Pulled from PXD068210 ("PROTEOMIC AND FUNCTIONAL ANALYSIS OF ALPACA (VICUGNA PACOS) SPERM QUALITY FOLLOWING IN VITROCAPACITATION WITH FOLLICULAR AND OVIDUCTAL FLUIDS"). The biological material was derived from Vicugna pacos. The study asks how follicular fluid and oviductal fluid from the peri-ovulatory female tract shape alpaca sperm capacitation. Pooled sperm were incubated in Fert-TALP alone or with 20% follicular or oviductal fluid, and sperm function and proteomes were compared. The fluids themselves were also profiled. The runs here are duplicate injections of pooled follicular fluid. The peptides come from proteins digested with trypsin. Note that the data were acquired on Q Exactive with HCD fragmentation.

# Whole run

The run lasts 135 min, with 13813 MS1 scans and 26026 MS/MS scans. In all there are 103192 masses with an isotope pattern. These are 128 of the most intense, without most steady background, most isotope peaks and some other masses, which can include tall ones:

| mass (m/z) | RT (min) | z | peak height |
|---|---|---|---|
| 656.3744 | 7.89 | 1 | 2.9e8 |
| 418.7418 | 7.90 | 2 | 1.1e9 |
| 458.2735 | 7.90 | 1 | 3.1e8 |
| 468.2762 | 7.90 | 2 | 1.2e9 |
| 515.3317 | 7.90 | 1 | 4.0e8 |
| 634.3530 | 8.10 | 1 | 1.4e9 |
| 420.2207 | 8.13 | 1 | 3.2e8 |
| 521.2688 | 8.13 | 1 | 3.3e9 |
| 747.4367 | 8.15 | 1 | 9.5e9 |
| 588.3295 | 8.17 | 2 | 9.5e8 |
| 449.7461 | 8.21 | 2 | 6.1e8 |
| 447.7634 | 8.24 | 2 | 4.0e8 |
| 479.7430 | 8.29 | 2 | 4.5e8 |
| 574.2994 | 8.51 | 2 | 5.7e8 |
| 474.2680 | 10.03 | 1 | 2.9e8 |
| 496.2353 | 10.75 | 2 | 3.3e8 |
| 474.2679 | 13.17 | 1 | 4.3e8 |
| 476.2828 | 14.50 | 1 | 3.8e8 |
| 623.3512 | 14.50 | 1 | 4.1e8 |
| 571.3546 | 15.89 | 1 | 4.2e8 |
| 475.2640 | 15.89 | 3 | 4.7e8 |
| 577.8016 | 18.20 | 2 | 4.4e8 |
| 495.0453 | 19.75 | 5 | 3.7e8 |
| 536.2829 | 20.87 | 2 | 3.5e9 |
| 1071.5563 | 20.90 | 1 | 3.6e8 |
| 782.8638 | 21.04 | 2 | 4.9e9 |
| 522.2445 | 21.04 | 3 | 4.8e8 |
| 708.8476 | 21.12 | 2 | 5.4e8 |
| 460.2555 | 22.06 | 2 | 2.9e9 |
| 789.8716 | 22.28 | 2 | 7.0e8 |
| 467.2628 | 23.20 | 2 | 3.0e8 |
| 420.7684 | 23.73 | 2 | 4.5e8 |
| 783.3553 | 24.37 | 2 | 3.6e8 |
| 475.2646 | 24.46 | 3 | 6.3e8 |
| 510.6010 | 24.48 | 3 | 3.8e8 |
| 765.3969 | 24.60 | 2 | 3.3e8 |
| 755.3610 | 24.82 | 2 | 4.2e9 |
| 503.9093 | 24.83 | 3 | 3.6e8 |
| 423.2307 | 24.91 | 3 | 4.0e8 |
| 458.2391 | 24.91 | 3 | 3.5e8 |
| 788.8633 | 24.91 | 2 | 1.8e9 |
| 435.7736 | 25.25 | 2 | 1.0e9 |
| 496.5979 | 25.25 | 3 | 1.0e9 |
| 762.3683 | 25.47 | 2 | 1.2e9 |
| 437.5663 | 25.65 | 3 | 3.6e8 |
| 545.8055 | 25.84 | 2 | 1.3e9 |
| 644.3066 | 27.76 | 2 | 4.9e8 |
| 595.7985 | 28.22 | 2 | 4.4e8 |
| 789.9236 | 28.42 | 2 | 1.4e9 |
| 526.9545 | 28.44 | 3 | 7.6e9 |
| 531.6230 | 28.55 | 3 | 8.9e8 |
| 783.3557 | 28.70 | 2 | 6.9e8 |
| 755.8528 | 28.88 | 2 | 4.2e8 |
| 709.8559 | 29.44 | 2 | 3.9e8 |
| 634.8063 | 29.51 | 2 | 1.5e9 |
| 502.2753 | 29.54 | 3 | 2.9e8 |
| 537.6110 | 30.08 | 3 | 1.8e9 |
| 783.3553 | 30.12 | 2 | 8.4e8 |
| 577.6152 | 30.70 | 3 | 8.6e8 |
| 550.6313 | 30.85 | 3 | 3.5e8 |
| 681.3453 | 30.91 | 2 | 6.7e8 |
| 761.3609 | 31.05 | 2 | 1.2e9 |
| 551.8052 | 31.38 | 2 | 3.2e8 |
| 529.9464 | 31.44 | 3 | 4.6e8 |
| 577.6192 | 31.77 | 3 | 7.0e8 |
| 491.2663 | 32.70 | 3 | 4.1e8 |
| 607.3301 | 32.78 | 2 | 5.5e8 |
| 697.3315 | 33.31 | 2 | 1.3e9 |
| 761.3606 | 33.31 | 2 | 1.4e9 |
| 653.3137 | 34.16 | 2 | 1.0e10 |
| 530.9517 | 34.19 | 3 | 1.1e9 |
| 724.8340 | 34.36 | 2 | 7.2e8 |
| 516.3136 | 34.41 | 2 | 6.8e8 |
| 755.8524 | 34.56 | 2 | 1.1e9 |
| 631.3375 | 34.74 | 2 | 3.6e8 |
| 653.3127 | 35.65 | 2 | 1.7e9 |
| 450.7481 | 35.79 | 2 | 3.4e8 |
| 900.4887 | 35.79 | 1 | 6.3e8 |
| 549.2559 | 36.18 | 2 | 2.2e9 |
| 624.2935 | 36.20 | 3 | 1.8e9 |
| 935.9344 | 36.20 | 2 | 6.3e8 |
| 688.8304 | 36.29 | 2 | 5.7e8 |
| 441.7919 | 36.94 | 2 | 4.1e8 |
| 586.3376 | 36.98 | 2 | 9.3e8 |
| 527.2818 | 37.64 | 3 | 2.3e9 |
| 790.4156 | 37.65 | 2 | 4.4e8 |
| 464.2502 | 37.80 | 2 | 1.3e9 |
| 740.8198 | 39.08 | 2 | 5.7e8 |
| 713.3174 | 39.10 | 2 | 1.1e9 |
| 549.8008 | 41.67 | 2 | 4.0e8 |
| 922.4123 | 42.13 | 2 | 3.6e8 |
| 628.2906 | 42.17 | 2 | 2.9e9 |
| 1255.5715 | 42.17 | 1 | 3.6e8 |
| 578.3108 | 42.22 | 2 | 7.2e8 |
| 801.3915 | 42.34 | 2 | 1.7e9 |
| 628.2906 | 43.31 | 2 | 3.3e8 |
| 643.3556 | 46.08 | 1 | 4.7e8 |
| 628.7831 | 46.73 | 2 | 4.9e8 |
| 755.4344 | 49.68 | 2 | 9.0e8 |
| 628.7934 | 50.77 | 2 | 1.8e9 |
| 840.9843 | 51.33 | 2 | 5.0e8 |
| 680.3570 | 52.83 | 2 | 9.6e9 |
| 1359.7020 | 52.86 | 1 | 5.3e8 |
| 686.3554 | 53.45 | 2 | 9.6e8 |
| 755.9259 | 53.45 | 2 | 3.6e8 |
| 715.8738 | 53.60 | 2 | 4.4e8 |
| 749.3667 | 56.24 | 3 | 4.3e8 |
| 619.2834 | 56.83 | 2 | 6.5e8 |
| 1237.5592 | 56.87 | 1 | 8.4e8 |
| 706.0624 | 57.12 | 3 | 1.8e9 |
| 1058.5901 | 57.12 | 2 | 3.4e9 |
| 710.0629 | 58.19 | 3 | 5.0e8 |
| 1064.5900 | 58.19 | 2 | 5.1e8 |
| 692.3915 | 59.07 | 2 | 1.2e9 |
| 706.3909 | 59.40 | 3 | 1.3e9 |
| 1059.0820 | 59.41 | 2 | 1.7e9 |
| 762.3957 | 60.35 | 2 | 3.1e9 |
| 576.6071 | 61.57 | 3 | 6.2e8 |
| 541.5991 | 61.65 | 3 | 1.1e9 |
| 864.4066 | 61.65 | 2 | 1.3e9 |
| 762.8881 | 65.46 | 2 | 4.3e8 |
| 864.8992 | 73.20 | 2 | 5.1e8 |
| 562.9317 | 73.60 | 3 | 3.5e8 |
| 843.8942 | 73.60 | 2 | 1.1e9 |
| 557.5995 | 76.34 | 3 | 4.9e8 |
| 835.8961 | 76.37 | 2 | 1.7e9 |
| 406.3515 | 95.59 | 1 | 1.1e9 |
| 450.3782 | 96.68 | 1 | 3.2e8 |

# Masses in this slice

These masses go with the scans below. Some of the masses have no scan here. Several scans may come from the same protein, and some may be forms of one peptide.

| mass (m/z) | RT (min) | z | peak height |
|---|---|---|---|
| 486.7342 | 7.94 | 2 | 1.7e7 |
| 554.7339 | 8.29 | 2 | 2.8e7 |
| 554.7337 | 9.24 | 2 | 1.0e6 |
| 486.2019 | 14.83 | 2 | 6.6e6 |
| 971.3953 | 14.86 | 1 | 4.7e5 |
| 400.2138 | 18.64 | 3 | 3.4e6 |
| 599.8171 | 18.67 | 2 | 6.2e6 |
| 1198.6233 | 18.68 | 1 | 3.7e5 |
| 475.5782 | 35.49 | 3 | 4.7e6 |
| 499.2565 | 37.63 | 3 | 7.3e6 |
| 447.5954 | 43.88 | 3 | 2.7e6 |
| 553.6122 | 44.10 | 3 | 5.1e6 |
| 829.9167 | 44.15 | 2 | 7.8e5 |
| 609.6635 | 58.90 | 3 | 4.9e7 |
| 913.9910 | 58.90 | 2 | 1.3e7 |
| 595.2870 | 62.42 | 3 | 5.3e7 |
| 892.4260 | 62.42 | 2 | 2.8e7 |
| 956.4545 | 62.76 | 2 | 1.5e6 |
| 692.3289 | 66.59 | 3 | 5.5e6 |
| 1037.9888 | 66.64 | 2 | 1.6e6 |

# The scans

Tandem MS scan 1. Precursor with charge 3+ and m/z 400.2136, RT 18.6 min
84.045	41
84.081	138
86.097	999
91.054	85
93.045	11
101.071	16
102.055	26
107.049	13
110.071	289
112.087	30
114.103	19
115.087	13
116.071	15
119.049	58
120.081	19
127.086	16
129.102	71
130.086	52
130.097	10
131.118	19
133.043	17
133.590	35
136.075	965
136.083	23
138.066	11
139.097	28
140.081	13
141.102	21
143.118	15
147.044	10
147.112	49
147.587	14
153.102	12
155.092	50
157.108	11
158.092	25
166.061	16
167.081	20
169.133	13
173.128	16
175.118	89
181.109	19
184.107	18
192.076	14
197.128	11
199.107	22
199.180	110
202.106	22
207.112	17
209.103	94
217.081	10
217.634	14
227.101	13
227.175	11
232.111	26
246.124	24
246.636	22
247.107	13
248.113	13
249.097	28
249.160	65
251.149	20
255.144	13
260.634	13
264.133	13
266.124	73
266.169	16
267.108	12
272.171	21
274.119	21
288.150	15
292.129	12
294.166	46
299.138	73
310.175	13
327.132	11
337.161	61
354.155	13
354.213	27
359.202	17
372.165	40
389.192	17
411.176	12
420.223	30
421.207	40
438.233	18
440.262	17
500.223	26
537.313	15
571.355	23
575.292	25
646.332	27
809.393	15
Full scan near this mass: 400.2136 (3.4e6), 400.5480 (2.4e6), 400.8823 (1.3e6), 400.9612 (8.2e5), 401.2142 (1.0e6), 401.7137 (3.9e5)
Peak labels: 147.112 = y1, 310.175 = y2, 438.233 = y3, 575.292 = y4, 288.150 = y4^2, 646.332 = y5, 809.393 = y6, 227.175 = b2, 129.102 = y1-H2O, 130.086 = y1-NH3, 420.223 = y3-H2O, 421.207 = y3-NH3, 199.180 = a2, 181.109 = AH-CO internal, 209.103 = AH internal, 264.133 = QY-CO internal, 266.124 = HQ internal, 292.129 = QY internal, 299.138 = YY-CO internal, 327.132 = YY internal, 337.161 = AHQ internal, 372.165 = YAH internal, 500.223 = YAHQ internal, 84.045 = imm Q-NH3, 84.081 = imm K-NH3, 86.097 = imm L/I, 101.071 = imm Q, 110.071 = imm H, 136.075 = imm Y
Sequence: LLYYAHQYK
Assignment confidence: strong, 95%

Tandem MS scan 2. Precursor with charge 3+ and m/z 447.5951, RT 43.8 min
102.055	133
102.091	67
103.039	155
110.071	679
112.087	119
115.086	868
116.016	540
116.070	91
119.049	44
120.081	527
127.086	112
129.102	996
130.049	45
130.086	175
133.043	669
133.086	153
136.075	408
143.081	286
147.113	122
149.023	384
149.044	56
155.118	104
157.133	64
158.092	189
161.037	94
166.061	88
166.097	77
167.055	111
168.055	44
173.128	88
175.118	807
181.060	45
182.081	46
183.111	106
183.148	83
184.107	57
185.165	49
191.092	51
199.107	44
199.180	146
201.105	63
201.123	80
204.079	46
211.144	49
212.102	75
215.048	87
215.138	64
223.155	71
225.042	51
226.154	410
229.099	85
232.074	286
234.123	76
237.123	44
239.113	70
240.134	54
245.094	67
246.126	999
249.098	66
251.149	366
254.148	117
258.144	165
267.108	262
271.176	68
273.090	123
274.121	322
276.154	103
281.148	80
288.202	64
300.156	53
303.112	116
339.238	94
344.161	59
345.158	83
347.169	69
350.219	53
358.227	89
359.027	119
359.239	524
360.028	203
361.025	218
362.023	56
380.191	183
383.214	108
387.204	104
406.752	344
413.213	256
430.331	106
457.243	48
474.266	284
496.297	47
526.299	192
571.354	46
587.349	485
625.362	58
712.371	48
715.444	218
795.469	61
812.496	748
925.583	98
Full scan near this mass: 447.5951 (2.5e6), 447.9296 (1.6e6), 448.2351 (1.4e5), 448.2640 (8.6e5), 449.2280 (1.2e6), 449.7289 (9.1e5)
Peak labels: 175.118 = y1, 288.202 = y2, 359.239 = y3, 474.266 = y4, 587.349 = y5, 715.444 = y6, 358.227 = y6^2, 812.496 = y7, 406.752 = y7^2, 925.583 = y8, 143.081 = b2, 303.112 = b3, 158.092 = y1-NH3, 271.176 = y2-NH3, 457.243 = y4-NH3, 795.469 = y7-NH3, 115.086 = a2, 300.156 = IDA internal, 339.238 = LPK internal, 345.158 = AC[+57.0215]L internal, 387.204 = C[+57.0215]LL internal, 112.087 = imm R-NH3, 133.043 = imm C(cam)
Sequence: AAC[+57.0215]LLPKIDALR
Assignment confidence: very strong, 99%

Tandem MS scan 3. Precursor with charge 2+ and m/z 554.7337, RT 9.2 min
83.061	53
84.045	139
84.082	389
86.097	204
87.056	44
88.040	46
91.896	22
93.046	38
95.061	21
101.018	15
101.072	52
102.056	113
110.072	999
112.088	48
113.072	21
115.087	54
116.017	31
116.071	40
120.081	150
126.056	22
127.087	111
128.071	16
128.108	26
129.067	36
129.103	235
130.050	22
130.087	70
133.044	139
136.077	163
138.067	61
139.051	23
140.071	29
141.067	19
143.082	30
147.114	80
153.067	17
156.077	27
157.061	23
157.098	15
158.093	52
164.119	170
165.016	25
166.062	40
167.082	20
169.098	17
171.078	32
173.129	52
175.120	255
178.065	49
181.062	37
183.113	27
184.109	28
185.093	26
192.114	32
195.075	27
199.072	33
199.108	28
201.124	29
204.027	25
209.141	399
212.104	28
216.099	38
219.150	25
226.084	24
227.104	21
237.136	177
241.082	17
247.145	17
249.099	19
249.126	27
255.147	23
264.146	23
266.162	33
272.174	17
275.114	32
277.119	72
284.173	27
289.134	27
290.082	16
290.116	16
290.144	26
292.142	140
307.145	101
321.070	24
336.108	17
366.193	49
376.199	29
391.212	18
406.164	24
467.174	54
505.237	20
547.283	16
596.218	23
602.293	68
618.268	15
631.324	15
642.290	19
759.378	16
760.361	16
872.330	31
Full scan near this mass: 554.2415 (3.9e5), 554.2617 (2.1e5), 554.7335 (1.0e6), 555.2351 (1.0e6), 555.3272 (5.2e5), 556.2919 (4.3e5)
Peak labels: 147.114 = y1, 307.145 = y2, 467.174 = y3, 596.218 = y4, 872.330 = y6, 237.136 = b2, 642.290 = b5, 129.103 = y1-H2O, 130.087 = y1-NH3, 289.134 = y2-H2O, 290.116 = y2-NH3, 366.193 = b3-H2O, 209.141 = a2, 406.164 = FEE internal, 84.045 = imm E-H2O, 84.082 = imm K-NH3, 102.056 = imm E, 110.072 = imm H, 120.081 = imm F, 133.044 = imm C(cam)
Sequence: HVFEEC[+57.0215]C[+57.0215]K
Assignment confidence: very strong, 98%

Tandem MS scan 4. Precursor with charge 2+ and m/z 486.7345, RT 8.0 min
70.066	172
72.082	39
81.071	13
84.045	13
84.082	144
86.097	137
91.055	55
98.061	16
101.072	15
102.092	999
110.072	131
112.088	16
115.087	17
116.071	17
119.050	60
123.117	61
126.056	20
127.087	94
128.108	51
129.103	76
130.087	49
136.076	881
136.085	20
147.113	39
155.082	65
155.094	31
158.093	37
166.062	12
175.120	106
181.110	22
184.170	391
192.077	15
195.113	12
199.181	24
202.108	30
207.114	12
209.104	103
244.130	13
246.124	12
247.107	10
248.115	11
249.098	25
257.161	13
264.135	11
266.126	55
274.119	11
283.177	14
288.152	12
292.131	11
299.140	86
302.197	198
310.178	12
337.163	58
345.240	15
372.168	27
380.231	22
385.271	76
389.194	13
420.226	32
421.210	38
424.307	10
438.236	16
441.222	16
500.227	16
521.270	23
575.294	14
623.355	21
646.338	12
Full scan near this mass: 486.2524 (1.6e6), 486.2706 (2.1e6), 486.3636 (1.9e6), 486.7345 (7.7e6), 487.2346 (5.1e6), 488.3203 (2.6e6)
Compared with scan 1, this peptide measures about 226.16 Da lighter. Shared peaks include scan 1's y1, y2, y3, y4, y4^2 and y5.
Peak labels: 147.113 = y1, 310.178 = y2, 438.236 = y3, 575.294 = y4, 288.152 = y4^2, 646.338 = y5, 129.103 = y1-H2O, 130.087 = y1-NH3, 420.226 = y3-H2O, 421.210 = y3-NH3, 299.140 = a2, 337.163 = AHQ internal, 372.168 = YAH internal, 500.227 = YAHQ internal, 84.045 = imm Q-NH3, 84.082 = imm K-NH3, 101.072 = imm Q, 110.072 = imm H, 136.076 = imm Y
Sequence: YYAHQYK
Assignment confidence: strong, 85%

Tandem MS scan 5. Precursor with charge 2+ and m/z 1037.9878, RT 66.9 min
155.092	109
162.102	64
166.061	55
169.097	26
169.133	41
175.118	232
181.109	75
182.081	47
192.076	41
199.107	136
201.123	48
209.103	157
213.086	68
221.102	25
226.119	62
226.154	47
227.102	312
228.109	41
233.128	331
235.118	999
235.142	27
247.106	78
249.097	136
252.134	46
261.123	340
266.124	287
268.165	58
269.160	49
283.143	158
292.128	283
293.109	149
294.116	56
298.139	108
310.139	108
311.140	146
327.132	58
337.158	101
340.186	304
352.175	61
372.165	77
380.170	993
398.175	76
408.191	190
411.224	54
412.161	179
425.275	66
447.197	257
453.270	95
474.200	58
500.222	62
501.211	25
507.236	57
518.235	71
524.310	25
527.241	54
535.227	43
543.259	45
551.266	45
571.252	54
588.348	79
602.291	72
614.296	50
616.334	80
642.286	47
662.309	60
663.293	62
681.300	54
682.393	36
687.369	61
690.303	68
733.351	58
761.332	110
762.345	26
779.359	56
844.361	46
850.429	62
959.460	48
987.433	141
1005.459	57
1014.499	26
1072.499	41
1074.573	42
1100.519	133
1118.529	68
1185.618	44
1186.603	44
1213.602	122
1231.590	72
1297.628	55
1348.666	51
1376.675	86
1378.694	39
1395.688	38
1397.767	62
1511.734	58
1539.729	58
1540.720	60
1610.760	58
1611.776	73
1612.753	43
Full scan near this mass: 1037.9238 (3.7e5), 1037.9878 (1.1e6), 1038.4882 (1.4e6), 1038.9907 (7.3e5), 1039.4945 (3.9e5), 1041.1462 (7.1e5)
Peak labels: 182.081 = y1, 310.139 = y2, 447.197 = y3, 518.235 = y4, 681.300 = y5, 844.361 = y6, 235.118 = b2, 1118.529 = b9, 292.128 = y2-H2O, 293.109 = y2-NH3, 500.222 = y4-H2O, 501.211 = y4-NH3, 380.170 = b3-H2O, 527.241 = b4-H2O, 690.303 = b5-H2O, 761.332 = b6-H2O, 987.433 = b8-H2O, 1100.519 = b9-H2O, 1213.602 = b10-H2O, 1376.675 = b11-H2O, 1539.729 = b12-H2O, 1610.760 = b13-H2O, 298.139 = APE internal, 340.186 = PEL internal, 372.165 = YAH internal, 408.191 = PYF internal, 411.224 = APEL internal, 453.270 = PELL internal, 474.200 = YFY internal, 535.227 = YYAH internal, 571.252 = PYFY internal, 616.334 = PELLY internal, 642.286 = PYFYA internal, 1540.720 = b12-H2O isotope, 1611.776 = b13-H2O isotope
Sequence: HPYFYAPELLYYAHQY
Assignment confidence: very strong, 99%

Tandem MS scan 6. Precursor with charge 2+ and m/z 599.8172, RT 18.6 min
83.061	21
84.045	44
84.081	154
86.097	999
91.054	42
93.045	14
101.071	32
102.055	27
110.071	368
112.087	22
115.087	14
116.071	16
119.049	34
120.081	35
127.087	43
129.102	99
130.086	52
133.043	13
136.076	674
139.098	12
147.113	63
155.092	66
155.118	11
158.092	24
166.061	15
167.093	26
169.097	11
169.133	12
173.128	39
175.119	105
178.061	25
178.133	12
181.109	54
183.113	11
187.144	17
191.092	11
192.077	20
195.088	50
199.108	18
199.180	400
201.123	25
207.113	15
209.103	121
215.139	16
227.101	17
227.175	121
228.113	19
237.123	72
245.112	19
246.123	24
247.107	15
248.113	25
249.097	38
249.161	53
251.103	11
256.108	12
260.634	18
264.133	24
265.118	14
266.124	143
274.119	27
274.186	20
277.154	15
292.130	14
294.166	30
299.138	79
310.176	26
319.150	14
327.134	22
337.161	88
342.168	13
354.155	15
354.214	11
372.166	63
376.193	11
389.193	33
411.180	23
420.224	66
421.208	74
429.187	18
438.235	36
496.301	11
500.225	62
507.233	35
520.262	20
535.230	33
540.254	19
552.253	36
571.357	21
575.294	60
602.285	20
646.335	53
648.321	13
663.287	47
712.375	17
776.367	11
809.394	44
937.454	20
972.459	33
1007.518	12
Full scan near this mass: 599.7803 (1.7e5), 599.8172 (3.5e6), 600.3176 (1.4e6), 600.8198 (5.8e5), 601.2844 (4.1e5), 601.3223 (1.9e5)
The same neutral mass as scan 1, at another charge and at about the same time. The peaks in common include scan 1's b2, y1, y2, y3, y4, y5 and y6.
Peak labels: 147.113 = y1, 310.176 = y2, 438.235 = y3, 575.294 = y4, 646.335 = y5, 809.394 = y6, 972.459 = y7, 227.175 = b2, 129.102 = y1-H2O, 130.086 = y1-NH3, 420.224 = y3-H2O, 421.208 = y3-NH3, 199.180 = a2, 181.109 = AH-CO internal, 209.103 = AH internal, 249.161 = LY-CO internal, 264.133 = QY-CO internal, 266.124 = HQ internal, 277.154 = LY internal, 292.130 = QY internal, 299.138 = YY-CO internal, 327.134 = YY internal, 337.161 = AHQ internal, 372.166 = YAH internal, 429.187 = HQY internal, 500.225 = YAHQ internal, 535.230 = YYAH internal, 84.045 = imm Q-NH3, 84.081 = imm K-NH3, 86.097 = imm L/I, 101.071 = imm Q, 110.071 = imm H, 136.076 = imm Y
Sequence: LLYYAHQYK
Assignment confidence: strong, 95%

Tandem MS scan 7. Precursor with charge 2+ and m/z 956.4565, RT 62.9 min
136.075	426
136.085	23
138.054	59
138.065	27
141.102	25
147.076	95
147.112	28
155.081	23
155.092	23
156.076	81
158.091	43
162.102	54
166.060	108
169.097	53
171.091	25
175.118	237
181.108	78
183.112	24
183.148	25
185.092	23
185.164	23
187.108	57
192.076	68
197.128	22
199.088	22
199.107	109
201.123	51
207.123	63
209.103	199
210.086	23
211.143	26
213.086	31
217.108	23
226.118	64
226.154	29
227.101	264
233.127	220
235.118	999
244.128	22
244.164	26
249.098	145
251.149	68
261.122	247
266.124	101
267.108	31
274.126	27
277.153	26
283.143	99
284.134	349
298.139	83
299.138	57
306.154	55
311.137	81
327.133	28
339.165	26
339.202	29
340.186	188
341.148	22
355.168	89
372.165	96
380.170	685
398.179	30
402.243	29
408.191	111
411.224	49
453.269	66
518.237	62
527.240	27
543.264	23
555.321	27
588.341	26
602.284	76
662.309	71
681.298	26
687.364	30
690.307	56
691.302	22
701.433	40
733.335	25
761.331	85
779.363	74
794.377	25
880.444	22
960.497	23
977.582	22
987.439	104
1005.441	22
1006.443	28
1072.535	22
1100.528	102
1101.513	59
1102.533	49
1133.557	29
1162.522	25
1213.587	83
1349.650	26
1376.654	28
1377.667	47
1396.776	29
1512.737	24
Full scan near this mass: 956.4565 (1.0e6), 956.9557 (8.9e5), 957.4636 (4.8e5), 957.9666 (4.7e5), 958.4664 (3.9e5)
Compared with scan 5, this peptide measures about 163.06 Da lighter. Shared peaks include scan 5's b2. Shifted by that mass: scan 5's y2 to 147.076 (y1 here), y3 to 284.134 (y2 here), y4 to 355.168 (y3 here), y5 to 518.237 (y4 here), y6 to 681.298 (y5 here).
Peak labels: 147.076 = y1, 284.134 = y2, 355.168 = y3, 518.237 = y4, 681.298 = y5, 794.377 = y6, 1133.557 = y9, 235.118 = b2, 398.179 = b3, 1005.441 = b8, 266.124 = y2-H2O, 267.108 = y2-NH3, 1349.650 = y11-H2O, 217.108 = b2-H2O, 380.170 = b3-H2O, 527.240 = b4-H2O, 690.307 = b5-H2O, 761.331 = b6-H2O, 987.439 = b8-H2O, 1100.528 = b9-H2O, 1213.587 = b10-H2O, 1376.654 = b11-H2O, 207.123 = a2, 141.102 = AP-CO internal, 169.097 = AP internal, 181.108 = AH-CO internal, 199.107 = PE-CO internal, 209.103 = AH internal, 227.101 = PE internal, 233.127 = PY-CO internal, 261.122 = PY internal, 277.153 = LY internal, 283.143 = YF-CO internal, 298.139 = APE internal, 299.138 = YY-CO internal, 311.137 = YF internal, 327.133 = YY internal, 340.186 = PEL internal, 372.165 = YAH internal, 408.191 = PYF internal, 411.224 = APEL internal, 453.269 = PELL internal, 136.075 = imm Y, 1006.443 = b8 isotope, 1377.667 = b11-H2O isotope
Sequence: HPYFYAPELLYYAHQ
Assignment confidence: very strong, 99%

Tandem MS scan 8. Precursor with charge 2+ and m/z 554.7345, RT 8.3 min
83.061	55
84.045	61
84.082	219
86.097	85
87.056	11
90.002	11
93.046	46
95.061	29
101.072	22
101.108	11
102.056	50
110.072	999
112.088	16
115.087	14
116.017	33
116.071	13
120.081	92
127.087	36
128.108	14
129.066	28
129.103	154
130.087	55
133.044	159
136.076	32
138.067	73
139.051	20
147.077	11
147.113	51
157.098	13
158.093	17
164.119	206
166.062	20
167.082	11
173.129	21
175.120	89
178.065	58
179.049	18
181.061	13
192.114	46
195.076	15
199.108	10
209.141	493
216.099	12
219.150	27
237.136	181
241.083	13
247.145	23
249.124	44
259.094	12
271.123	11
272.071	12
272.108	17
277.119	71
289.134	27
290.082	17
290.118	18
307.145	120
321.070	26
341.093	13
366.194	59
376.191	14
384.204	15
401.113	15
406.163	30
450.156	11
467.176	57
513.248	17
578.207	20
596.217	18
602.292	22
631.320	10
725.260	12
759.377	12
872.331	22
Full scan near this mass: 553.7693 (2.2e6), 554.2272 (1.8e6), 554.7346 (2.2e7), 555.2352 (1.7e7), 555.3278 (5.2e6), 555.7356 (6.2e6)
Same precursor as scan 3. Shared peaks include scan 3's b2, y1, y2, y3, y4 and y6.
Peak labels: 147.113 = y1, 307.145 = y2, 467.176 = y3, 596.217 = y4, 725.260 = y5, 872.331 = y6, 237.136 = b2, 384.204 = b3, 513.248 = b4, 129.103 = y1-H2O, 130.087 = y1-NH3, 289.134 = y2-H2O, 290.118 = y2-NH3, 578.207 = y4-H2O, 366.194 = b3-H2O, 209.141 = a2, 219.150 = VF-CO internal, 241.083 = EE-H2O internal, 247.145 = VF internal, 249.124 = FE-CO internal, 259.094 = EE internal, 272.071 = EC[+57.0215]-H2O internal, 277.119 = FE internal, 290.082 = EC[+57.0215] internal, 321.070 = C[+57.0215]C[+57.0215] internal, 376.191 = VFE internal, 406.163 = FEE internal, 84.045 = imm E-H2O, 84.082 = imm K-NH3, 101.108 = imm K, 102.056 = imm E, 110.072 = imm H, 120.081 = imm F, 133.044 = imm C(cam)
Sequence: HVFEEC[+57.0215]C[+57.0215]K
Assignment confidence: strong, 90%

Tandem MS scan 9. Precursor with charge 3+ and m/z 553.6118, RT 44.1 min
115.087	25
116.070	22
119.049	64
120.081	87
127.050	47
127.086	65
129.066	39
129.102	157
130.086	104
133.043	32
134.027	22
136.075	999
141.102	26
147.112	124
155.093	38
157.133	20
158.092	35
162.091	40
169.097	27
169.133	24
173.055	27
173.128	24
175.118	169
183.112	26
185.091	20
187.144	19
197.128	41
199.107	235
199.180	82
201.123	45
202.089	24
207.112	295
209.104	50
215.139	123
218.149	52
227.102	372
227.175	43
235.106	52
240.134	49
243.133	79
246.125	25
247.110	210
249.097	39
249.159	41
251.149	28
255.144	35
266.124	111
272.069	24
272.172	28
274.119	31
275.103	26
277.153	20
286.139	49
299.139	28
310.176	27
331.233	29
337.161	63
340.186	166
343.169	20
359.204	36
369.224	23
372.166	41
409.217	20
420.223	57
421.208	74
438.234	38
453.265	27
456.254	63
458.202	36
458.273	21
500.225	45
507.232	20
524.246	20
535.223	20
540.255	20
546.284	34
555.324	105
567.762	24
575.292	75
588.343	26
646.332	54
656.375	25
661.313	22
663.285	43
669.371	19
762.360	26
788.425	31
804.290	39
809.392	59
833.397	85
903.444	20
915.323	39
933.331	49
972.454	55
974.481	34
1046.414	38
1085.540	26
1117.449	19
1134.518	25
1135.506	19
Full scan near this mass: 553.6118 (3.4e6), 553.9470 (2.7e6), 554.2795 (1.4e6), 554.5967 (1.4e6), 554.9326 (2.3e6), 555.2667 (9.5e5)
Against scan 6, this peptide measures about 460.19 Da heavier. Shared peaks include scan 6's y1, y2, y3, y4, y5, y6 and y7.
Peak labels: 147.112 = y1, 310.176 = y2, 438.234 = y3, 575.292 = y4, 646.332 = y5, 809.392 = y6, 972.454 = y7, 1085.540 = y8, 235.106 = b2, 129.102 = y1-H2O, 130.086 = y1-NH3, 420.223 = y3-H2O, 421.208 = y3-NH3, 207.112 = a2, 337.161 = AHQ internal, 340.186 = PEL internal, 372.166 = YAH internal, 500.225 = YAHQ internal, 136.075 = imm Y
Sequence: YAPELLYYAHQYK
Assignment confidence: very strong, 99%

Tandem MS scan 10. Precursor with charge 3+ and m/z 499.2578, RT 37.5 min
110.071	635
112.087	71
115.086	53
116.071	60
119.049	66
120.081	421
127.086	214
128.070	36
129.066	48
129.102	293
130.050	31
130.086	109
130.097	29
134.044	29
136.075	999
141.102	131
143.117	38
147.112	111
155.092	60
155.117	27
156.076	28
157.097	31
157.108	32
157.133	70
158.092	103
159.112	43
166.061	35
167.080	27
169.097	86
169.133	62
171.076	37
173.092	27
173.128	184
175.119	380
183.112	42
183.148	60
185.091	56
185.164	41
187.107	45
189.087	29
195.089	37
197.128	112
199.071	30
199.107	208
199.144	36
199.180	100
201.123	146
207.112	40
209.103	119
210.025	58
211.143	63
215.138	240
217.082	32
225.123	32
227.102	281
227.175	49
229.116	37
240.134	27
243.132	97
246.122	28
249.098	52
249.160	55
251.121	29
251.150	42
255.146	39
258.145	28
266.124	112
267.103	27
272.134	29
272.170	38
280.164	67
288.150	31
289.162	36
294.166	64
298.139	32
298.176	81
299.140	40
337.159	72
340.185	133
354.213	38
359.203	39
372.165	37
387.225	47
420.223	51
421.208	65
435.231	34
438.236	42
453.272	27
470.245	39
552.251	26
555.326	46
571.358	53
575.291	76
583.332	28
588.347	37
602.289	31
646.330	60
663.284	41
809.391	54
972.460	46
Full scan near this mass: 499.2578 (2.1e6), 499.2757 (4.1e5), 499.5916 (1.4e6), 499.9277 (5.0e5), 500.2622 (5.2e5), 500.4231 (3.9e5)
Relative to scan 9, this peptide measures about 163.06 Da lighter. Recurring here: that scan's y1, y3, y4, y5, y6 and y7.
Peak labels: 147.112 = y1, 438.236 = y3, 575.291 = y4, 288.150 = y4^2, 646.330 = y5, 809.391 = y6, 972.460 = y7, 169.097 = b2, 298.139 = b3, 129.102 = y1-H2O, 130.086 = y1-NH3, 420.223 = y3-H2O, 421.208 = y3-NH3, 141.102 = a2, 337.159 = AHQ internal, 340.185 = PEL internal, 372.165 = YAH internal, 453.272 = PELL internal, 110.071 = imm H, 136.075 = imm Y
Sequence: APELLYYAHQYK
Assignment confidence: strong, 95%

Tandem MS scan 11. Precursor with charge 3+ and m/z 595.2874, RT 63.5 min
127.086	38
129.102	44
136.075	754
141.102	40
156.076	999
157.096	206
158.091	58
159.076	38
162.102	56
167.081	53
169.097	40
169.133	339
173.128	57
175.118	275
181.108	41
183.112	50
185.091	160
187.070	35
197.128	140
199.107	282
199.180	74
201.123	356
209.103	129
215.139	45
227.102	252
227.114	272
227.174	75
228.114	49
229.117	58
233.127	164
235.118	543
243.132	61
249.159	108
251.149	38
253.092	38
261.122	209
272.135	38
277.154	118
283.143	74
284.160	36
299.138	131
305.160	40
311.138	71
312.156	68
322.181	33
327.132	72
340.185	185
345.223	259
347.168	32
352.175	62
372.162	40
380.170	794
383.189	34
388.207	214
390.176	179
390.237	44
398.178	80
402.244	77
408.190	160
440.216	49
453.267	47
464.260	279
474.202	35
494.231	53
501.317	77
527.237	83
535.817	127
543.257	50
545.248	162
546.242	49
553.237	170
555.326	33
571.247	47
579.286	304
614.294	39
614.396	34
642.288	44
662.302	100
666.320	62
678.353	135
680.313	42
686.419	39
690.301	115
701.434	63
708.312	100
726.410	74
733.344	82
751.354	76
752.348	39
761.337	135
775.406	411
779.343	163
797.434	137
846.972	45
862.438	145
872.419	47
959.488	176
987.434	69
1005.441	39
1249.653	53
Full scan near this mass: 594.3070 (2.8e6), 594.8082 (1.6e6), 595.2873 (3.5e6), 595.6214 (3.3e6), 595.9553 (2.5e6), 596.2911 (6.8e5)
Against scan 7, the neutral mass is about 128.06 Da lighter. Shared peaks include that scan's b2, b3 and b8. Moved by the same mass: scan 7's y2 to 156.076 (y1 here), y3 to 227.114 (y2 here), y4 to 390.176 (y3 here), y5 to 553.237 (y4 here), y6 to 666.320 (y5 here).
Peak labels: 156.076 = y1, 227.114 = y2, 390.176 = y3, 553.237 = y4, 666.320 = y5, 235.118 = b2, 398.178 = b3, 545.248 = b4, 708.312 = b5, 779.343 = b6, 1005.441 = b8, 209.103 = y2-H2O, 372.162 = y3-H2O, 380.170 = b3-H2O, 527.237 = b4-H2O, 690.301 = b5-H2O, 761.337 = b6-H2O, 987.434 = b8-H2O, 680.313 = a5, 751.354 = a6, 340.185 = PEL internal, 390.237 = LLY internal, 408.190 = PYF internal, 440.216 = LYY internal, 453.267 = PELL internal, 474.202 = YFY internal, 642.288 = PYFYA internal, 136.075 = imm Y, 228.114 = y2 isotope
Sequence: HPYFYAPELLYYAH
Assignment confidence: very strong, 99%

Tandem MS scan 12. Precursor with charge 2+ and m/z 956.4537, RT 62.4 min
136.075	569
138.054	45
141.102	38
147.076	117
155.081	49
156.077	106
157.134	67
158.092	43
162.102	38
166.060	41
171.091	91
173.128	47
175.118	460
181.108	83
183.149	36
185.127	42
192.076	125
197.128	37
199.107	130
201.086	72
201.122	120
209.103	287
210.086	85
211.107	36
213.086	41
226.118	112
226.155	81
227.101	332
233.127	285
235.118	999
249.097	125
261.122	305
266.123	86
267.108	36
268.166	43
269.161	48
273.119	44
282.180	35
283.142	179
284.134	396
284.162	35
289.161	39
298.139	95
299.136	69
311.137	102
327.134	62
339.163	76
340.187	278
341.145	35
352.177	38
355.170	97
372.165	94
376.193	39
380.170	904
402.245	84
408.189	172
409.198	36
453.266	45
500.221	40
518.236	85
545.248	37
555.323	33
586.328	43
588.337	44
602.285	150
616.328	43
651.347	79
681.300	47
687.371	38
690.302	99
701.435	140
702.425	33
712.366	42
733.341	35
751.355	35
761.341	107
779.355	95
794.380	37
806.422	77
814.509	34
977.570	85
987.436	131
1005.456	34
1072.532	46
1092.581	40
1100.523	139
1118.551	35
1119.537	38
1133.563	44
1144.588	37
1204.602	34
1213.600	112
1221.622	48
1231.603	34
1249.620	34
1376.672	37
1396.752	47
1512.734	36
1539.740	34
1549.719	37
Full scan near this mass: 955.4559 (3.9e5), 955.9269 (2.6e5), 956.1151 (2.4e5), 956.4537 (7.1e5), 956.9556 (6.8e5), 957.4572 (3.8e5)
Same precursor as scan 7. Recurring here: scan 7's b8, y1, y2, y3, y4, y5, y6 and y9.
Peak labels: 147.076 = y1, 284.134 = y2, 355.170 = y3, 518.236 = y4, 681.300 = y5, 794.380 = y6, 1133.563 = y9, 1204.602 = y10, 235.118 = b2, 545.248 = b4, 779.355 = b6, 1005.456 = b8, 1118.551 = b9, 1231.603 = b10, 266.123 = y2-H2O, 267.108 = y2-NH3, 500.221 = y4-H2O, 380.170 = b3-H2O, 690.302 = b5-H2O, 761.341 = b6-H2O, 987.436 = b8-H2O, 1100.523 = b9-H2O, 1213.600 = b10-H2O, 1376.672 = b11-H2O, 1539.740 = b12-H2O, 751.355 = a6, 298.139 = APE internal, 340.187 = PEL internal, 372.165 = YAH internal, 408.189 = PYF internal, 136.075 = imm Y
Sequence: HPYFYAPELLYYAHQ
Assignment confidence: very strong, 99%

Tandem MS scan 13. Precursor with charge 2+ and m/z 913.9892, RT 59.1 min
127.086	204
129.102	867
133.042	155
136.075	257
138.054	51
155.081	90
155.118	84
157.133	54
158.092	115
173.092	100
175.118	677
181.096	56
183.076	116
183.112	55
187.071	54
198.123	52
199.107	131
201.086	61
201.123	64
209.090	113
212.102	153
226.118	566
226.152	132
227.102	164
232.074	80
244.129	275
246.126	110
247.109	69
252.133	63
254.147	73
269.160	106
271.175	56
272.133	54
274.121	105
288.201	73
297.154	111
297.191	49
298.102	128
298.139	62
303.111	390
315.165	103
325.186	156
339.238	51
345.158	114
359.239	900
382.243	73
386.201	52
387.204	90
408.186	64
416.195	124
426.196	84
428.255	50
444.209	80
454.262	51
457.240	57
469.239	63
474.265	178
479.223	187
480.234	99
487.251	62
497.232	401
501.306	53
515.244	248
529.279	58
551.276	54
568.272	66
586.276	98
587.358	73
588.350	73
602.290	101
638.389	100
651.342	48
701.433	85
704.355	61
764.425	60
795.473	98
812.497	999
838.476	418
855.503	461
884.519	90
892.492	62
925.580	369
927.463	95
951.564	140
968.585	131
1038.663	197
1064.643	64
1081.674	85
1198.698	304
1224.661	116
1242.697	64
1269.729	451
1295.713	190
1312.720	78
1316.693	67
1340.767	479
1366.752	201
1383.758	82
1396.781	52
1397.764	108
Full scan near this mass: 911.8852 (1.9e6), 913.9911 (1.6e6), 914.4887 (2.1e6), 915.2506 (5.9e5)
Against scan 2, this peptide measures about 486.20 Da heavier. The peaks in common include scan 2's y1, y2, y3, y4 and y5.
Peak labels: 175.118 = y1, 288.201 = y2, 359.239 = y3, 474.265 = y4, 587.358 = y5, 855.503 = y7, 968.585 = y8, 1081.674 = y9, 1312.720 = y11, 1383.758 = y12, 201.086 = b2, 444.209 = b4, 515.244 = b5, 586.276 = b6, 158.092 = y1-NH3, 271.175 = y2-NH3, 457.240 = y4-NH3, 838.476 = y7-NH3, 951.564 = y8-NH3, 1064.643 = y9-NH3, 1224.661 = y10-NH3, 1295.713 = y11-NH3, 1366.752 = y12-NH3, 183.076 = b2-H2O, 298.102 = b3-H2O, 426.196 = b4-H2O, 497.232 = b5-H2O, 568.272 = b6-H2O, 173.092 = a2, 487.251 = a5, 303.111 = AAC[+57.0215] internal, 315.165 = ADK internal, 345.158 = AC[+57.0215]L internal, 382.243 = LPK[+43.0058] internal, 386.201 = ADKA internal, 387.204 = C[+57.0215]LL internal, 416.195 = AAC[+57.0215]L internal, 133.042 = imm C(cam)
Sequence: EADKAAC[+57.0215]LLPK[+43.0058]IDALR
Assignment confidence: strong, 90%

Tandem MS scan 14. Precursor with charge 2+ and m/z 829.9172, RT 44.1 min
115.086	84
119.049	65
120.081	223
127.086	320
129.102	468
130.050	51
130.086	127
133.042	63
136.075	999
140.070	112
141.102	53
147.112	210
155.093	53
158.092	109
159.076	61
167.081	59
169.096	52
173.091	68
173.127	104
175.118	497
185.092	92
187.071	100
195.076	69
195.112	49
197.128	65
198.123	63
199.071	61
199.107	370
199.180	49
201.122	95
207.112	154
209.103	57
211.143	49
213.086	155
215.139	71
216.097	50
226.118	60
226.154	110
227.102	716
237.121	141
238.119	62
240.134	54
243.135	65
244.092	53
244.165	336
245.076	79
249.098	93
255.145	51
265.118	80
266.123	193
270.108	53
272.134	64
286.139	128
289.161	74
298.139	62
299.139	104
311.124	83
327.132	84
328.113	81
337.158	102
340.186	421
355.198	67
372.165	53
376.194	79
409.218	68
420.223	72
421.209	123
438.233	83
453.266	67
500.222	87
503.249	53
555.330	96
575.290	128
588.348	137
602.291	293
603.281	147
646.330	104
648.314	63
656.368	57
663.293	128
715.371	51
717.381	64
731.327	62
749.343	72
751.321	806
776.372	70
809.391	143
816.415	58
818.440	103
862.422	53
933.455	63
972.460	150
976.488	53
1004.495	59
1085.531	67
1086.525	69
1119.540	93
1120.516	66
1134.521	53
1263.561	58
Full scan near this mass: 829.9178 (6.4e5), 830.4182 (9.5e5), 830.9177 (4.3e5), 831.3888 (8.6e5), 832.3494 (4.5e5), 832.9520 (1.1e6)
The same neutral mass as scan 9, at another charge and at about the same time. Recurring here: that scan's y1, y3, y4, y5, y6, y7 and y8.
Peak labels: 147.112 = y1, 438.233 = y3, 575.290 = y4, 646.330 = y5, 809.391 = y6, 972.460 = y7, 1085.531 = y8, 129.102 = y1-H2O, 130.086 = y1-NH3, 420.223 = y3-H2O, 421.209 = y3-NH3, 602.291 = b10-H2O^2, 207.112 = a2, 298.139 = APE internal, 337.158 = AHQ internal, 340.186 = PEL internal, 372.165 = YAH internal, 453.266 = PELL internal, 500.222 = YAHQ internal, 136.075 = imm Y, 1086.525 = y8 isotope
Sequence: YAPELLYYAHQYK
Assignment confidence: strong, 95%

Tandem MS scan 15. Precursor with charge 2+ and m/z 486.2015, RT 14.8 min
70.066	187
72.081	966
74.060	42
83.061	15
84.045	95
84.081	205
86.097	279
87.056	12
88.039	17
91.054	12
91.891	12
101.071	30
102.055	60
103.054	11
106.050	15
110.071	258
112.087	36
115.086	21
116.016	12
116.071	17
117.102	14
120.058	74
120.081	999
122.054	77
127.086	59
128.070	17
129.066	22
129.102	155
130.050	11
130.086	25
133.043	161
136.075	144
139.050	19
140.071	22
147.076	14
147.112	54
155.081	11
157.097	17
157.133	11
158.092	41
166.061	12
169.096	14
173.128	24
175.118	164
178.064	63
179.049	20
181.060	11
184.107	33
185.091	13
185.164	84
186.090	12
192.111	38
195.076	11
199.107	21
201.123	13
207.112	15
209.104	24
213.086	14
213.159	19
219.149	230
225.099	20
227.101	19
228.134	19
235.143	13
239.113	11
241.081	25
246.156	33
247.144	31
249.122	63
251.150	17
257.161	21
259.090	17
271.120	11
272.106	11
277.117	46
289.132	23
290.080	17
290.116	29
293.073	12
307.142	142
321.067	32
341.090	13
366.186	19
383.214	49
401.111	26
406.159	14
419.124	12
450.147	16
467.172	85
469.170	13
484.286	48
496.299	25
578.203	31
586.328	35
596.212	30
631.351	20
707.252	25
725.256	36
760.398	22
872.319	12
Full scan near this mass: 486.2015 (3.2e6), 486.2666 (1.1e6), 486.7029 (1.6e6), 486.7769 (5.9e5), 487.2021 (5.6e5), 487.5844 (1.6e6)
Compared with scan 3, the neutral mass is about 137.06 Da lighter. Shared peaks include that scan's y1, y2, y3, y4 and y6.
Peak labels: 147.112 = y1, 307.142 = y2, 467.172 = y3, 596.212 = y4, 725.256 = y5, 872.319 = y6, 247.144 = b2, 129.102 = y1-H2O, 130.086 = y1-NH3, 289.132 = y2-H2O, 290.116 = y2-NH3, 450.147 = y3-NH3, 578.203 = y4-H2O, 707.252 = y5-H2O, 219.149 = a2, 241.081 = EE-H2O internal, 249.122 = FE-CO internal, 259.090 = EE internal, 277.117 = FE internal, 290.080 = EC[+57.0215] internal, 293.073 = C[+57.0215]C[+57.0215]-CO internal, 321.067 = C[+57.0215]C[+57.0215] internal, 401.111 = EEC[+57.0215]-H2O internal, 406.159 = FEE internal, 419.124 = EEC[+57.0215] internal, 72.081 = imm V, 84.045 = imm E-H2O, 84.081 = imm K-NH3, 102.055 = imm E, 120.081 = imm F, 133.043 = imm C(cam)
Sequence: VFEEC[+57.0215]C[+57.0215]K
Assignment confidence: strong, 95%

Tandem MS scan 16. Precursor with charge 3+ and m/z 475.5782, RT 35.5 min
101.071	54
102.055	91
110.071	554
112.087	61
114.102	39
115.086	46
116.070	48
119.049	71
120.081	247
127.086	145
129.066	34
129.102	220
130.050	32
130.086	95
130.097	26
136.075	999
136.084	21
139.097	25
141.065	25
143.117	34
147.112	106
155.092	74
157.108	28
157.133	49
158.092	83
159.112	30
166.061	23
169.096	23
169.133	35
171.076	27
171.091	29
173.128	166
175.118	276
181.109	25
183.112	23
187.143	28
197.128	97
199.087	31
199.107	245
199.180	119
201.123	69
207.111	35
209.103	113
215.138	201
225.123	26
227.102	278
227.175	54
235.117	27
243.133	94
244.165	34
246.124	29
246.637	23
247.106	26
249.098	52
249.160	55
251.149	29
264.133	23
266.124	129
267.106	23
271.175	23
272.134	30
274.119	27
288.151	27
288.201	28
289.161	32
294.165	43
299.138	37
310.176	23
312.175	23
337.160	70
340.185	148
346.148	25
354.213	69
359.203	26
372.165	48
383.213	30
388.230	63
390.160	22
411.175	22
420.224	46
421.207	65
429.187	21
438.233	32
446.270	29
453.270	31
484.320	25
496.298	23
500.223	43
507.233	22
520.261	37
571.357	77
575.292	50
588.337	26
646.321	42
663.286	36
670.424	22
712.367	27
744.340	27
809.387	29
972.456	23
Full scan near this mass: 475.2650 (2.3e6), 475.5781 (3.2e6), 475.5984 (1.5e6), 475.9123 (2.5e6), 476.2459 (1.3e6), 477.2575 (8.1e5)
Relative to scan 10, this peptide measures about 71.04 Da lighter. Recurring here: that scan's y1, y3, y4, y4^2, y6 and y7. Moved by the same mass: that scan's b3 to 227.102 (b2 here).
Peak labels: 147.112 = y1, 310.176 = y2, 438.233 = y3, 575.292 = y4, 288.151 = y4^2, 809.387 = y6, 972.456 = y7, 227.102 = b2, 340.185 = b3, 453.270 = b4, 129.102 = y1-H2O, 130.086 = y1-NH3, 420.224 = y3-H2O, 421.207 = y3-NH3, 199.107 = a2, 337.160 = AHQ internal, 372.165 = YAH internal, 429.187 = HQY internal, 500.223 = YAHQ internal, 101.071 = imm Q, 102.055 = imm E, 110.071 = imm H, 136.075 = imm Y
Sequence: PELLYYAHQYK
Assignment confidence: very strong, 99%

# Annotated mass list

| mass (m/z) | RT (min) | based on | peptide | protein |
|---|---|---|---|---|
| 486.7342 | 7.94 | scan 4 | YYAHQYK | ALB |
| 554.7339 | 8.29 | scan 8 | HVFEEC[+57.0215]C[+57.0215]K | ALB |
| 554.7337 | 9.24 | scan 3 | HVFEEC[+57.0215]C[+57.0215]K | ALB |
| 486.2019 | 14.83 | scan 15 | VFEEC[+57.0215]C[+57.0215]K | ALB |
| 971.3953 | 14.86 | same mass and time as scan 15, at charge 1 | VFEEC[+57.0215]C[+57.0215]K | ALB |
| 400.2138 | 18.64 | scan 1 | LLYYAHQYK | ALB |
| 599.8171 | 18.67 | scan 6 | LLYYAHQYK | ALB |
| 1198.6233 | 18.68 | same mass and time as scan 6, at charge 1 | LLYYAHQYK | ALB |
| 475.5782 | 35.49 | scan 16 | PELLYYAHQYK | ALB |
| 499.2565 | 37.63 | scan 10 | APELLYYAHQYK | ALB |
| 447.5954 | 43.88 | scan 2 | AAC[+57.0215]LLPKIDALR | ALB |
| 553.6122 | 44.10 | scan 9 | YAPELLYYAHQYK | ALB |
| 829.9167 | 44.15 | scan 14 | YAPELLYYAHQYK | ALB |
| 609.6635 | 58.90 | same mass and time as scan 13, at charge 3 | EADKAAC[+57.0215]LLPK[+43.0058]IDALR | ALB |
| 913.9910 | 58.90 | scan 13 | EADKAAC[+57.0215]LLPK[+43.0058]IDALR | ALB |
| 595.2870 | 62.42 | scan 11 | HPYFYAPELLYYAH | ALB |
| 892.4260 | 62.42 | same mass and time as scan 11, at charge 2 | HPYFYAPELLYYAH | ALB |
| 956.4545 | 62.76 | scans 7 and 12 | HPYFYAPELLYYAHQ | ALB |
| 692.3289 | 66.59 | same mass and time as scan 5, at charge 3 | HPYFYAPELLYYAHQY | ALB |
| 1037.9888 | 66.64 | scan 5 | HPYFYAPELLYYAHQY | ALB |

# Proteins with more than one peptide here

- Scans 1, 2, 3, 4, 5, 6, 7, 8, 9, 10, 11, 12, 13, 14, 15 and 16: 12 peptides of Albumin (ALB, A0A6I9IHM8). These scans cover residues 169-209 of its 607 residues.